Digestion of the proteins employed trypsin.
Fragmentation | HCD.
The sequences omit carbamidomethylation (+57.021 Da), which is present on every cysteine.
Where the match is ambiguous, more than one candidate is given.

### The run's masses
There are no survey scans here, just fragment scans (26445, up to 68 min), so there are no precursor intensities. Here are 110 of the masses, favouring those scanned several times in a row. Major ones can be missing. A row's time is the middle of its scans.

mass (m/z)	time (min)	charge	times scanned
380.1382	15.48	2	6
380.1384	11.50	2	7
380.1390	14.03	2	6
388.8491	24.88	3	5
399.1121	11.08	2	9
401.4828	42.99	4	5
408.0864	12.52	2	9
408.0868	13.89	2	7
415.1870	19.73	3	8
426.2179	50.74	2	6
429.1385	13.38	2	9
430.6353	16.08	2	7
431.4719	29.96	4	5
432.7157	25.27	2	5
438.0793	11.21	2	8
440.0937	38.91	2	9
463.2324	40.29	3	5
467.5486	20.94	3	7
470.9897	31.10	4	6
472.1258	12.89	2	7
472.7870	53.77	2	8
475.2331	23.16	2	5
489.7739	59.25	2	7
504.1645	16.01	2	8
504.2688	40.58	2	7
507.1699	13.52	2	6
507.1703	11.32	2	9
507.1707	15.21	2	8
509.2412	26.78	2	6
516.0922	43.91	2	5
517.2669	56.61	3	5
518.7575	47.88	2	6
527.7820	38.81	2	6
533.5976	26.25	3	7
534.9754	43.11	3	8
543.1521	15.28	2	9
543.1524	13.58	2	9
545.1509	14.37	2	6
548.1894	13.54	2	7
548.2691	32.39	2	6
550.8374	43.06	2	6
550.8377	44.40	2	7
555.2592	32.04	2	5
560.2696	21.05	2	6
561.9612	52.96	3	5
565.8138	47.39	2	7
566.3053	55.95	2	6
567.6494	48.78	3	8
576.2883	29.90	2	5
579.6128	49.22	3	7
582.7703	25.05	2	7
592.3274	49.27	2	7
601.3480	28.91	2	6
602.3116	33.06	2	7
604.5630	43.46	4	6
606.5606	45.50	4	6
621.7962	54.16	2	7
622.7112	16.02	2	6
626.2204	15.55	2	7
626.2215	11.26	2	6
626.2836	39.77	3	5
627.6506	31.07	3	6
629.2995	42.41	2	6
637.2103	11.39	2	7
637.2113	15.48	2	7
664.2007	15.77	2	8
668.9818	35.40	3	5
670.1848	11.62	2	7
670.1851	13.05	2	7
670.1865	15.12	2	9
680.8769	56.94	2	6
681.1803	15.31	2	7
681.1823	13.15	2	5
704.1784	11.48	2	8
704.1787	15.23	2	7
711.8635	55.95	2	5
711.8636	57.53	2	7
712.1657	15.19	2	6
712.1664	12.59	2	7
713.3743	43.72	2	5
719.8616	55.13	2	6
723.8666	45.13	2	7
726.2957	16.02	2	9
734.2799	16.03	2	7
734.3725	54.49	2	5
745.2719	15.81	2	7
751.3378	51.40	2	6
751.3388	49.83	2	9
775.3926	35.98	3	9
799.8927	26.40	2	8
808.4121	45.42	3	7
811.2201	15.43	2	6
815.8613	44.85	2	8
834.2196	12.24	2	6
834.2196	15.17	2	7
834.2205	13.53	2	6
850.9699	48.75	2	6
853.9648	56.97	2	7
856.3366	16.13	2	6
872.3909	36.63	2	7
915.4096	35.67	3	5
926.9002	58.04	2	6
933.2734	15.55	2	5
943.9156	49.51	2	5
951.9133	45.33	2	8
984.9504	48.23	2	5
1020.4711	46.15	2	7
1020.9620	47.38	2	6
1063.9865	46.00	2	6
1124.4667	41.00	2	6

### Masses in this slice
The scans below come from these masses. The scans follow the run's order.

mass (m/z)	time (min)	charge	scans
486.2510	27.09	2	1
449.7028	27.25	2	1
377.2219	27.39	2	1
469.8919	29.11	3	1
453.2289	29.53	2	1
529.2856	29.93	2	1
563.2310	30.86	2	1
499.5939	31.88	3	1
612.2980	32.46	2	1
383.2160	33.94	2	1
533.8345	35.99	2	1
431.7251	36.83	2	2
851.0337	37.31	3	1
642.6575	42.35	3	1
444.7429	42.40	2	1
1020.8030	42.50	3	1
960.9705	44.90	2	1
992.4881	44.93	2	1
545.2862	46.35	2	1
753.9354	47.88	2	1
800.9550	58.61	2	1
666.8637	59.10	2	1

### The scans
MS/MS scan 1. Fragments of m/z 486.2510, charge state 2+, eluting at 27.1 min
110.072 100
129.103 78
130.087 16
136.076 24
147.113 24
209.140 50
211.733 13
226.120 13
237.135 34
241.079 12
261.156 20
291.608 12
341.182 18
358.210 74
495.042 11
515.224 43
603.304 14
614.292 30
Fragment ions: y1 +K at 147.11 | y2 +N at 261.16 | y3 +P at 358.21 | b2 +HV at 237.14 | b4 +DY at 515.22 | b5 +V at 614.29 | y1-H2O at 129.10 | y1-NH3 at 130.09 | y3-NH3 at 341.18 | a2 at 209.14 | imm H at 110.07 | imm Y at 136.08
Interpretation: HVDYVPNK, probability 99%

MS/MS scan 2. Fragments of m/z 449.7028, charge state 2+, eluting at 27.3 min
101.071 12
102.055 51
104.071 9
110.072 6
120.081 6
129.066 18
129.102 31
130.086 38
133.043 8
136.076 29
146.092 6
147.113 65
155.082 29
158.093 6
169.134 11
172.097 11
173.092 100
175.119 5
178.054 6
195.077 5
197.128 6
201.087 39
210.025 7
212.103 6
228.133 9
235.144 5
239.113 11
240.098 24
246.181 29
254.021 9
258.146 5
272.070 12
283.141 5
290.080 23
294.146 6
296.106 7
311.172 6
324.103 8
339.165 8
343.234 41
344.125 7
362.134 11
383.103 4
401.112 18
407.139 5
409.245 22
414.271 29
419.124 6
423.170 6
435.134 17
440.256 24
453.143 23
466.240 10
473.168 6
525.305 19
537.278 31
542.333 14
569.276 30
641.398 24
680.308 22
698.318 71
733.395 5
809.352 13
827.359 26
Fragment ions: y1 +K at 147.11 | y2 +V at 246.18 | y3 +Y at 409.25 | y4 +C at 569.28 | y5 +E at 698.32 | y6 +E at 827.36 | b2 +AE at 201.09 | y1-H2O at 129.10 | y1-NH3 at 130.09 | y5-H2O at 680.31 | y6-H2O at 809.35 | a2 at 173.09 | int EC-H2O at 272.07 | int EC at 290.08 | int CY-CO at 296.11 | int CY at 324.10 | int EEC-H2O at 401.11 | int EEC at 419.12 | int CYV at 423.17 | int ECY-H2O at 435.13 | int ECY at 453.14 | imm E at 102.06 | imm C(cam) at 133.04 | imm Y at 136.08
Interpretation: AEECYVK, probability 98%

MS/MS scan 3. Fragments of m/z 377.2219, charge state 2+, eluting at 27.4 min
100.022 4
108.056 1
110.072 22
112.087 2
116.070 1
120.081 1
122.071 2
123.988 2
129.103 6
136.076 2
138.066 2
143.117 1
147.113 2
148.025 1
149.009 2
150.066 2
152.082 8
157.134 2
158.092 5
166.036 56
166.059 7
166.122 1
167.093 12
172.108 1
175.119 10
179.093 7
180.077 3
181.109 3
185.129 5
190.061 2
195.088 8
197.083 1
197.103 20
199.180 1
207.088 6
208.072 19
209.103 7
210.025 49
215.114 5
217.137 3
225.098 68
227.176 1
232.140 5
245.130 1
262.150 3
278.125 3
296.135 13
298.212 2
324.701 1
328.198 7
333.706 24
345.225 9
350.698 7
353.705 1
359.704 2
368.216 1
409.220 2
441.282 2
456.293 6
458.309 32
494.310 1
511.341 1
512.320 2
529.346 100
Fragment ions: y1 +R at 175.12 | y2 +G at 232.14 | y3 +L at 345.23 | y4 +L at 458.31 | y5 +A at 529.35 | y6++ +H at 333.71 | b2 +SH at 225.10 | b3 +A at 296.14 | b4 +L at 409.22 | y1-NH3 at 158.09 | y2-NH3 at 215.11 | y3-NH3 at 328.20 | y4-NH3 at 441.28 | y5-NH3 at 512.32 | b2-H2O at 207.09 | b3-H2O at 278.13 | a2 at 197.10 | prec-H2O++ at 368.22 | int AL-CO at 157.13 | int HA-CO at 181.11 | int AL at 185.13 | int LL-CO at 199.18 | int HA at 209.10 | int LL at 227.18 | int ALL at 298.21 | imm H at 110.07 | imm R-NH3 at 112.09
Interpretation: SHALLGR, probability 99%

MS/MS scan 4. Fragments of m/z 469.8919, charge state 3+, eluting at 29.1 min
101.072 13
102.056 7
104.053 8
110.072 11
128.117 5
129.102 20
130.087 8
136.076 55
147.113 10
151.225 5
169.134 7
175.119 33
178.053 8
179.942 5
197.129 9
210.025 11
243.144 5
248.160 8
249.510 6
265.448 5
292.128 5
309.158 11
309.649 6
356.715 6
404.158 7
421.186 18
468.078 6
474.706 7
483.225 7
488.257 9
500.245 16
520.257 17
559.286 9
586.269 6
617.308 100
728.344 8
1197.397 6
Fragment ions: y1 +R at 175.12 | y3 +MD at 421.19 | y4 +V at 520.26 | y5 +P at 617.31 | y5++ at 309.16 | b2 +NK at 243.14 | b4 +EQ at 500.25 | y3-NH3 at 404.16 | y6-NH3 at 728.34 | b4-NH3 at 483.23 | int PV-CO at 169.13 | int PV at 197.13 | int QY at 292.13 | imm Q at 101.07 | imm E at 102.06 | imm M at 104.05 | imm Y at 136.08
Interpretation: NKEQYQPVMDR, probability 90%

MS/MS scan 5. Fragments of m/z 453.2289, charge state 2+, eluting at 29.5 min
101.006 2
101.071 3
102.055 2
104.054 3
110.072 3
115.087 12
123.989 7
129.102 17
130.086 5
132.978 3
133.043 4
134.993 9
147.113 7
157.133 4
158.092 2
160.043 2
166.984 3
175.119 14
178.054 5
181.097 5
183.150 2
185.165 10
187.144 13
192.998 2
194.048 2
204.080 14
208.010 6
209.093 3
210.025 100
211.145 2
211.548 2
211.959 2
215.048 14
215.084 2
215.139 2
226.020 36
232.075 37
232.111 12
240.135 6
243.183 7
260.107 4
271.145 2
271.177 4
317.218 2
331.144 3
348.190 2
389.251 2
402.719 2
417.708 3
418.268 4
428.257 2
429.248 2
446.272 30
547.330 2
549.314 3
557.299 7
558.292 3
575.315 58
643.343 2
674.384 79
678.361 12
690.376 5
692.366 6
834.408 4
Fragment ions: y1 +R at 175.12 | y3 +TL at 389.25 | y4 +G at 446.27 | y5 +E at 575.32 | y6 +V at 674.38 | y7 +C at 834.41 | y7++ at 417.71 | b2 +AC at 232.08 | b3 +V at 331.14 | y1-NH3 at 158.09 | y2-NH3 at 271.18 | y4-H2O at 428.26 | y4-NH3 at 429.25 | y5-H2O at 557.30 | y5-NH3 at 558.29 | a2 at 204.08 | int TL-CO at 187.14 | int TL at 215.14 | int CV-CO at 232.11 | int CV at 260.11 | imm E at 102.06 | imm C(cam) at 133.04
Interpretation: ACVEGTLR, probability 99%

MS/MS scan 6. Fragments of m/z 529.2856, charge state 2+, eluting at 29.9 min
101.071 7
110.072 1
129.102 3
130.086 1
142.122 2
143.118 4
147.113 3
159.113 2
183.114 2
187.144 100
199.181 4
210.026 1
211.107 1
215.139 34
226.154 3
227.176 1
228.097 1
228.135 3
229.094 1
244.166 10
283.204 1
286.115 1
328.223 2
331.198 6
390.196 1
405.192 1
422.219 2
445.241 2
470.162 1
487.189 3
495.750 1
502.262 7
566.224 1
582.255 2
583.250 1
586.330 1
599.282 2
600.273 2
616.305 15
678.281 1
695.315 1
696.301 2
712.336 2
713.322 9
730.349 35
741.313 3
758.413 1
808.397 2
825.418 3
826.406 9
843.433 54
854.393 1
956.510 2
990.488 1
Fragment ions: y1 +K at 147.11 | y2 +P at 244.17 | y3 +S at 331.20 | y4 +N at 445.24 | y5 +G at 502.26 | y6 +N at 616.31 | y7 +N at 730.35 | y8 +L at 843.43 | y8++ at 422.22 | y9 +L at 956.51 | b2 +TL at 215.14 | b3 +L at 328.22 | y1-H2O at 129.10 | y1-NH3 at 130.09 | y2-H2O at 226.15 | y6-NH3 at 599.28 | y7-H2O at 712.34 | y7-NH3 at 713.32 | y8-H2O at 825.42 | y8-NH3 at 826.41 | a2 at 187.14 | int LL-CO at 199.18 | int LL at 227.18 | int LN at 228.14 | int NN at 229.09 | int NNG at 286.12
Interpretation: TLLNNGNSPK, probability 99%

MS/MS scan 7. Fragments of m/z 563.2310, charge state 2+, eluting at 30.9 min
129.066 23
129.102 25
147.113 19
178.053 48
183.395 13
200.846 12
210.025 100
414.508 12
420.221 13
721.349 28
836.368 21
Fragment ions: y1 +K at 147.11 | y3 +CL at 420.22 | y6 +SDV at 721.35 | y7 +D at 836.37 | y1-H2O at 129.10
Interpretation: ECDSDVCLK, probability 99%

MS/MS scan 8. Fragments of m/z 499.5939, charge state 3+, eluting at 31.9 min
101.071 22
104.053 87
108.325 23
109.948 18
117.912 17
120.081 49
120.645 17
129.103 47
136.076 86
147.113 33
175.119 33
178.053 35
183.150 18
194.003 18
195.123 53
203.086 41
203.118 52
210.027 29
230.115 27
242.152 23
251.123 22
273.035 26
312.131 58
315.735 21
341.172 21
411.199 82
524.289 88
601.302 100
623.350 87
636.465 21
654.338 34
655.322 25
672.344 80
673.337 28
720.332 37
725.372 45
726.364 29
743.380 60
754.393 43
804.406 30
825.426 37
Fragment ions: y2 +PN at 230.12 | y5 +TNR at 601.30 | y6 +A at 672.34 | y7 +A at 743.38 | b3 +SSH at 312.13 | b4 +V at 411.20 | b5 +I at 524.29 | b6 +V at 623.35 | b7 +M at 754.39 | b8 +A at 825.43 | y6-H2O at 654.34 | y6-NH3 at 655.32 | y7-H2O at 725.37 | y7-NH3 at 726.36 | int MA at 203.09 | imm M at 104.05
Interpretation: SSHVIVMAATNRPN, probability 99%

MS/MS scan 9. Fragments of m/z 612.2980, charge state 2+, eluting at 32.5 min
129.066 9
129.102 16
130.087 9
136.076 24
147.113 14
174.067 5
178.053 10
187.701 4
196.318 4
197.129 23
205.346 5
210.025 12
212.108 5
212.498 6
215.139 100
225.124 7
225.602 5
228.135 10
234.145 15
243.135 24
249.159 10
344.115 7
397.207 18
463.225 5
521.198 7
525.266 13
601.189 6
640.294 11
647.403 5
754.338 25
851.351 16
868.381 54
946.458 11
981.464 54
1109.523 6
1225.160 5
Fragment ions: y1 +K at 147.11 | y2 +S at 234.15 | y3 +Y at 397.21 | y4 +Q at 525.27 | y5 +D at 640.29 | y6 +N at 754.34 | y7 +N at 868.38 | y8 +L at 981.46 | b2 +EI at 243.14 | y1-H2O at 129.10 | y1-NH3 at 130.09 | y7-NH3 at 851.35 | b2-H2O at 225.12 | a2 at 215.14 | int LN at 228.14 | int NDQY at 521.20 | imm Y at 136.08
Interpretation: EILNNDQYSK, probability 99%

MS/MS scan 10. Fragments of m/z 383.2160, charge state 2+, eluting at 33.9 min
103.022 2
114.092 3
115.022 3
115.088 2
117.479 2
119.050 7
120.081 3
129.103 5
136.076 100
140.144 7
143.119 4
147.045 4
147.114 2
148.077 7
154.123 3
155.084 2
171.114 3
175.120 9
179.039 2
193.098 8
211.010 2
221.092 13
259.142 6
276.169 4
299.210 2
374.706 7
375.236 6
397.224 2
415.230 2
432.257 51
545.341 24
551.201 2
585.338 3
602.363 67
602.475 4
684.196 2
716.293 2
Fragment ions: y1 +R at 175.12 | y2 +T at 276.17 | y3 +V at 375.24 | y4 +G at 432.26 | y5 +L at 545.34 | y6 +G at 602.36 | b2 +YG at 221.09 | y2-NH3 at 259.14 | y4-NH3 at 415.23 | y6-NH3 at 585.34 | a2 at 193.10 | prec-NH3++ at 374.71 | int GL-CO at 143.12 | int GL at 171.11 | imm Y at 136.08
Interpretation: YGLGVTR, probability 99%

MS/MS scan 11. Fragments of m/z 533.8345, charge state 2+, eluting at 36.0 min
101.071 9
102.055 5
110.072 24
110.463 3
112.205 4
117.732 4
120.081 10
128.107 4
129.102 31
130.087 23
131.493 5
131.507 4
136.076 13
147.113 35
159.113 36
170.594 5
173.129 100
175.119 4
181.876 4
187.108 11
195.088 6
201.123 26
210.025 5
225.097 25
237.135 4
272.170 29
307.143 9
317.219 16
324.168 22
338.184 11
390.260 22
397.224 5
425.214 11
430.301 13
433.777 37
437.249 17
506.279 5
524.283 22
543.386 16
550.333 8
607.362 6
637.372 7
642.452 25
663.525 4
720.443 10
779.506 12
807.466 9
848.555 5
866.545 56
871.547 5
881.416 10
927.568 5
Fragment ions: y1 +K at 147.11 | y3 +GL at 317.22 | y4 +I at 430.30 | y5 +I at 543.39 | y6 +V at 642.45 | y7 +H at 779.51 | y7++ at 390.26 | y8 +S at 866.55 | y8++ at 433.78 | b2 +TV at 201.12 | b4 +SH at 425.21 | b5 +V at 524.28 | b6 +I at 637.37 | b8 +IG at 807.47 | y1-H2O at 129.10 | y1-NH3 at 130.09 | a2 at 173.13 | int VS-CO at 159.11 | int VS at 187.11 | int SH at 225.10 | int HV at 237.14 | int VSH at 324.17 | int SHVI at 437.25 | imm H at 110.07
Interpretation: TVSHVIIGLK, probability 99%

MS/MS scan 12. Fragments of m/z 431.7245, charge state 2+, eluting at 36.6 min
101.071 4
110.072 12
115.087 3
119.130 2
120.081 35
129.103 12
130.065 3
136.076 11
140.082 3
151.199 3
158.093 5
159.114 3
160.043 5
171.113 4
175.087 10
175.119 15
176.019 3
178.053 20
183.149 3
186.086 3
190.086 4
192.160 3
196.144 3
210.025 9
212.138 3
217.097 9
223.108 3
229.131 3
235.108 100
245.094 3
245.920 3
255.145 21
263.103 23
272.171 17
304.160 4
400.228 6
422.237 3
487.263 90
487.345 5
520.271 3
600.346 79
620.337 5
Fragment ions: y1 +R at 175.12 | y2 +P at 272.17 | y3 +Q at 400.23 | y4 +S at 487.26 | y5 +I at 600.35 | b2 +DF at 263.10 | y1-NH3 at 158.09 | y2-NH3 at 255.15 | b2-H2O at 245.09 | a2 at 235.11 | imm Q at 101.07 | imm F at 120.08
Interpretation: DFISQPR, probability 99%

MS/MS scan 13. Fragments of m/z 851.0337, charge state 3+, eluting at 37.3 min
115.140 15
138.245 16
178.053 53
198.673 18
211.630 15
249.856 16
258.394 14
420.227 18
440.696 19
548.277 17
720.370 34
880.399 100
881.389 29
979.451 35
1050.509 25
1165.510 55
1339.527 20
Fragment ions: y4 at 420.23 | y5 +Q at 548.28 | y7 +AT at 720.37 | y8 +C at 880.40 | y8++ at 440.70 | y9 +V at 979.45 | y10 +A at 1050.51 | y11 +D at 1165.51
Interpretation: YRDGFGASGSCEVDAVCATQSGTR, probability 90%

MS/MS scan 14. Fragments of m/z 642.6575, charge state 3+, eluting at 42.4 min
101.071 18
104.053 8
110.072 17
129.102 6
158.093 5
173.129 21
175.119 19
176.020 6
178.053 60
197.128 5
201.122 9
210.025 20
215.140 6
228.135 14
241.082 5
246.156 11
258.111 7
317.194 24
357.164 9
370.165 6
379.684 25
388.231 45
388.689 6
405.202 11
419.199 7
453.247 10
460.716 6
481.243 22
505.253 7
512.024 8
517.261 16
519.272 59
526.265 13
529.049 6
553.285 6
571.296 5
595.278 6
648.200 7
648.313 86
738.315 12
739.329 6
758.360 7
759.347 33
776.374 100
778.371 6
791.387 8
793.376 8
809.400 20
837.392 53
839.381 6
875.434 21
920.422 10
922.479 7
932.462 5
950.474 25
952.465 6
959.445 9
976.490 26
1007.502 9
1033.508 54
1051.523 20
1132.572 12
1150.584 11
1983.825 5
Fragment ions: y1 +R at 175.12 | y2 +A at 246.16 | y3 +A at 317.19 | y4 +A at 388.23 | y5 +M at 519.27 | y6 +E at 648.31 | y7 +Q at 776.37 | y7++ at 388.69 | y8 +V at 875.43 | y9 +T at 976.49 | b4 at 481.24 | b6 +PC at 738.32 | b7 +V at 837.39 | b7++ at 419.20 | b8 +I at 950.47 | b9 +T at 1051.52 | b9++ at 526.27 | b10 +V at 1150.58 | y1-NH3 at 158.09 | y7-H2O at 758.36 | y7-NH3 at 759.35 | y7-H2O++ at 379.68 | b8-H2O at 932.46 | b9-H2O at 1033.51 | b9-H2O++ at 517.26 | b10-H2O at 1132.57 | a2 at 215.14 | a4 at 453.25 | a7 at 809.40 | a8 at 922.48 | int TV-CO at 173.13 | int TV at 201.12 | int VQ at 228.14 | int QE at 258.11 | imm Q at 101.07 | imm M at 104.05 | imm H at 110.07
Interpretation: LETHPCVITVQEMAAAR, probability 98%

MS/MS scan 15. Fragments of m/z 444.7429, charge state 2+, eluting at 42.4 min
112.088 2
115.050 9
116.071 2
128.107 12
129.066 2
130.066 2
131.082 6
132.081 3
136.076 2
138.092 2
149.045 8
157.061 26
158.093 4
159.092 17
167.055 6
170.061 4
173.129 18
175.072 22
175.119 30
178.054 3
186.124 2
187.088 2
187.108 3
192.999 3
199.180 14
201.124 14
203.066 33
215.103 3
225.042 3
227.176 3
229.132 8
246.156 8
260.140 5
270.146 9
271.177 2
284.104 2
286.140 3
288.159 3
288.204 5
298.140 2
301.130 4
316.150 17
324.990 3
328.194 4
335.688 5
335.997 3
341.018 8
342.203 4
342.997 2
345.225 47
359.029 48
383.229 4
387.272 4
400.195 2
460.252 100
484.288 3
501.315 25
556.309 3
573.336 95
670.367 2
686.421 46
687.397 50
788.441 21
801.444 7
Fragment ions: y1 +R at 175.12 | y2 +A at 246.16 | y3 +V at 345.23 | y4 +D at 460.25 | y5 +L at 573.34 | y6 +L at 686.42 | y7 +D at 801.44 | b2 +SD at 203.07 | b3 +L at 316.15 | y1-NH3 at 158.09 | y2-NH3 at 229.13 | y3-NH3 at 328.19 | y5-NH3 at 556.31 | b3-H2O at 298.14 | a2 at 175.07 | a3 at 288.16 | int DV-CO at 187.11 | int LL-CO at 199.18 | int DV at 215.10 | int LL at 227.18 | int DVA at 286.14 | int DLL at 342.20 | imm R-NH3 at 112.09
Interpretation: SDLLDVAR, probability 99%

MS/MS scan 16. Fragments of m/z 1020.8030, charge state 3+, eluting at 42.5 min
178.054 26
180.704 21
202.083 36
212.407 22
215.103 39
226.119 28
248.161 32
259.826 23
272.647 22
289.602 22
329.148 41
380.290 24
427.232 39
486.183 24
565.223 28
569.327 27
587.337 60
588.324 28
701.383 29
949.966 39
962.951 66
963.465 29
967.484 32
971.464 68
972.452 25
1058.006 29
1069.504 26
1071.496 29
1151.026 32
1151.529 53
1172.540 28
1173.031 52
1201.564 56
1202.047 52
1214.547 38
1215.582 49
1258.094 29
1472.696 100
Fragment ions: y2 +TK at 248.16 | y5 +PLE at 587.34 | y6 +N at 701.38 | y8 +HE at 967.48 | y10 +FT at 1215.58 | y13 +GAE at 1472.70 | y17++ at 971.46 | y21++ at 1172.54 | b2 +VD at 215.10 | b3 +N at 329.15 | y5-H2O at 569.33 | y17-NH3++ at 962.95 | y22-NH3++ at 1214.55 | b5-NH3 at 486.18 | int NS at 202.08
Interpretation: VDNSSLTGESEPQ[Deamidated]SRGAEFTHENPLETK, probability 90%

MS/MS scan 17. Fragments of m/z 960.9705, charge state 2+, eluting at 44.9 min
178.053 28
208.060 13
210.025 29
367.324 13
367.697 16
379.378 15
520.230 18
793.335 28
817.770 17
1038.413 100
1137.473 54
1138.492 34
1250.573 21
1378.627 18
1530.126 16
Fragment ions: y4 at 520.23 | y7 +SGE at 793.34 | y10 +GGM at 1038.41 | y11 +V at 1137.47 | y12 +L at 1250.57 | y13 +Q at 1378.63
Interpretation: VAITGTQLVGGMSGESEER, probability 90%

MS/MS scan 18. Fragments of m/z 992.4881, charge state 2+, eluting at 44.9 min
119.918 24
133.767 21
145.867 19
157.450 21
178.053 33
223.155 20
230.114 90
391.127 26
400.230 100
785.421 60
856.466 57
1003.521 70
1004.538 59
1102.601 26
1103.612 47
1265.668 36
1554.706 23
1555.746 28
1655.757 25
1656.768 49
Fragment ions: y3 +PQR at 400.23 | y8 at 785.42 | y9 +A at 856.47 | y10 +F at 1003.52 | y11 +V at 1102.60 | y12 +Y at 1265.67 | y14 +CE at 1554.71 | y15 +T at 1655.76 | b2 +TQ at 230.11 | int TCE at 391.13 | y15 M+1 at 1656.77
Interpretation: TQVTCEYVFAGGATVPQR, probability 99%

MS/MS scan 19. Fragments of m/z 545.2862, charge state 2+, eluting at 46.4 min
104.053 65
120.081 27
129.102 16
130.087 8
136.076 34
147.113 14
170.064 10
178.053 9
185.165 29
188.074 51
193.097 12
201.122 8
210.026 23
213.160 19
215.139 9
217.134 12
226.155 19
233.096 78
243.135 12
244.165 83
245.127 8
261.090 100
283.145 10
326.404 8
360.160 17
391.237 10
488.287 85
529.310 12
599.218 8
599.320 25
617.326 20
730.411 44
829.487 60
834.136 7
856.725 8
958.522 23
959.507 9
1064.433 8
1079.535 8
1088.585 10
Fragment ions: y1 +K at 147.11 | y2 +P at 244.17 | y3 +F at 391.24 | y4 +P at 488.29 | y5 +E at 617.33 | y6 +I at 730.41 | y7 +V at 829.49 | y8 +E at 958.52 | b2 +ME at 261.09 | b3 +V at 360.16 | y1-H2O at 129.10 | y1-NH3 at 130.09 | y2-H2O at 226.16 | y5-H2O at 599.32 | a2 at 233.10 | int VI-CO at 185.17 | int VI at 213.16 | int IE-CO at 215.14 | int PF-CO at 217.13 | int IE at 243.14 | int PF at 245.13 | imm M at 104.05 | imm F at 120.08
Interpretation: MEVIEPFPK, probability 99%

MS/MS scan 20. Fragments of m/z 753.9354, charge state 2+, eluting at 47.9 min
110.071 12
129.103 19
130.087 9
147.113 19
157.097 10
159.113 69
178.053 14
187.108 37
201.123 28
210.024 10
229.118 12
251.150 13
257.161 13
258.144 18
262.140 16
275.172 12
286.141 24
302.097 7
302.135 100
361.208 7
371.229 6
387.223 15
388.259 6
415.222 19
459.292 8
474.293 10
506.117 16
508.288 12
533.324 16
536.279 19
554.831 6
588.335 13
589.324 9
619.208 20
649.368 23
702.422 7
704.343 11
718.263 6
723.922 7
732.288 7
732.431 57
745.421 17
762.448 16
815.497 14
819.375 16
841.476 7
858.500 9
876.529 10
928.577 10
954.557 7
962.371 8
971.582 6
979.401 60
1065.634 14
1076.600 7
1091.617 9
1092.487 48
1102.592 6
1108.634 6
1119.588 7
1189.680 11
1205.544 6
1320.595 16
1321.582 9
Fragment ions: y1 +K at 147.11 | y2 +Q at 275.17 | y3 +L at 388.26 | y4 +A at 459.29 | y5 +E at 588.34 | y6 +R[Deamidated] at 745.42 | y7 +L at 858.50 | y8 +L at 971.58 | y9 +H at 1108.63 | y9++ at 554.83 | b2 +VG at 157.10 | b3 +E at 286.14 | b5 +IH at 536.28 | b6 +L at 649.37 | b7 +L at 762.45 | y1-NH3 at 130.09 | y2-H2O at 257.16 | y3-NH3 at 371.23 | y7-NH3 at 841.48 | y8-NH3 at 954.56 | y9-NH3 at 1091.62 | b10-NH3 at 1102.59 | a2 at 129.10 | a3 at 258.14 | a5 at 508.29 | imm H at 110.07
Interpretation: VGEIHLLR[Deamidated]EALQK, probability 90%

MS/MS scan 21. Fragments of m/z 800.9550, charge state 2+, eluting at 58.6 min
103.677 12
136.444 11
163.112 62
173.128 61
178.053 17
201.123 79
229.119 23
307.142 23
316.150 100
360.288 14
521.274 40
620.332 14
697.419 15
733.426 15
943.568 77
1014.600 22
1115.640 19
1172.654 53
Fragment ions: y2 +CK at 307.14 | y4 +TL at 521.27 | y6 +LV at 733.43 | y8 +PL at 943.57 | y9 +A at 1014.60 | y10 +T at 1115.64 | b2 +SL at 201.12 | b3 +D at 316.15 | a2 at 173.13 | int LD at 229.12
Interpretation: SLDIGTAPLLVTLCK, probability 99%

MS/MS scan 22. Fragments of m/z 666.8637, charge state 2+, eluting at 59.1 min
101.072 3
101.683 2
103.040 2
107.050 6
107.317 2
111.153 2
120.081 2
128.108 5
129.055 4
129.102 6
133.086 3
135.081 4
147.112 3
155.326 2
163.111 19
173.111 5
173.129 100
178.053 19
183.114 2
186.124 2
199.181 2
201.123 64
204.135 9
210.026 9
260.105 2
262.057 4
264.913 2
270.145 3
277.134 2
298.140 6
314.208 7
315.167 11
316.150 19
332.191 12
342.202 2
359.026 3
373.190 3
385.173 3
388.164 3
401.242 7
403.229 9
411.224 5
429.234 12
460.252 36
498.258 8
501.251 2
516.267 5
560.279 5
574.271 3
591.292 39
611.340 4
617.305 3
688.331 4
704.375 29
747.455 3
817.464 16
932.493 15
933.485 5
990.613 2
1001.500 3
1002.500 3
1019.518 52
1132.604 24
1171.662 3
Fragment ions: y1 +K at 147.11 | y2 +G at 204.14 | y3 +Q at 332.19 | y4 +A at 403.23 | y5 +G at 460.25 | y6 +M at 591.29 | y7 +L at 704.38 | y8 +L at 817.46 | y9 +D at 932.49 | y10 +S at 1019.52 | y11 +I at 1132.60 | b2 +SI at 201.12 | b3 +I at 314.21 | b4 +S at 401.24 | b5 +D at 516.27 | y1-H2O at 129.10 | y2-H2O at 186.12 | y3-NH3 at 315.17 | y6-NH3 at 574.27 | y10-H2O at 1001.50 | y10-NH3 at 1002.50 | b2-H2O at 183.11 | b5-H2O at 498.26 | b6-H2O at 611.34 | a2 at 173.13 | int MGA at 260.11 | int ISD-H2O at 298.14 | int ISD at 316.15 | int DLL at 342.20 | int LMGA at 373.19 | int MGAQ at 388.16 | int IISD at 429.23 | imm Q at 101.07
Interpretation: SIISDLLMGAQGK, probability 99%

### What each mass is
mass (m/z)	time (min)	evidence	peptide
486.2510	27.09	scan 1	HVDYVPNK
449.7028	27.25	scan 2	AEECYVK
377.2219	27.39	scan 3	SHALLGR
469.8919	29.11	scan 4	NKEQYQPVMDR
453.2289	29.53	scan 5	ACVEGTLR
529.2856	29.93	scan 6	TLLNNGNSPK
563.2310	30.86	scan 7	ECDSDVCLK
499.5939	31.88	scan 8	SSHVIVMAATNRPN
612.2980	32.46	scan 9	EILNNDQYSK
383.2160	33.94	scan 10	YGLGVTR
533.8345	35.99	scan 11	TVSHVIIGLK
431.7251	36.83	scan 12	DFISQPR
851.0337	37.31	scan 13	YRDGFGASGSCEVDAVCATQSGTR
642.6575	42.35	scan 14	LETHPCVITVQEMAAAR
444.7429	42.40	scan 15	SDLLDVAR
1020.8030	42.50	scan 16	VDNSSLTGESEPQ[Deamidated]SRGAEFTHENPLETK
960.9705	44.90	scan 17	VAITGTQLVGGMSGESEER
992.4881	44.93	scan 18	TQVTCEYVFAGGATVPQR
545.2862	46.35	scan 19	MEVIEPFPK
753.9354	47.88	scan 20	VGEIHLLR[Deamidated]EALQK
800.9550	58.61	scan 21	SLDIGTAPLLVTLCK
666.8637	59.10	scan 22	SIISDLLMGAQGK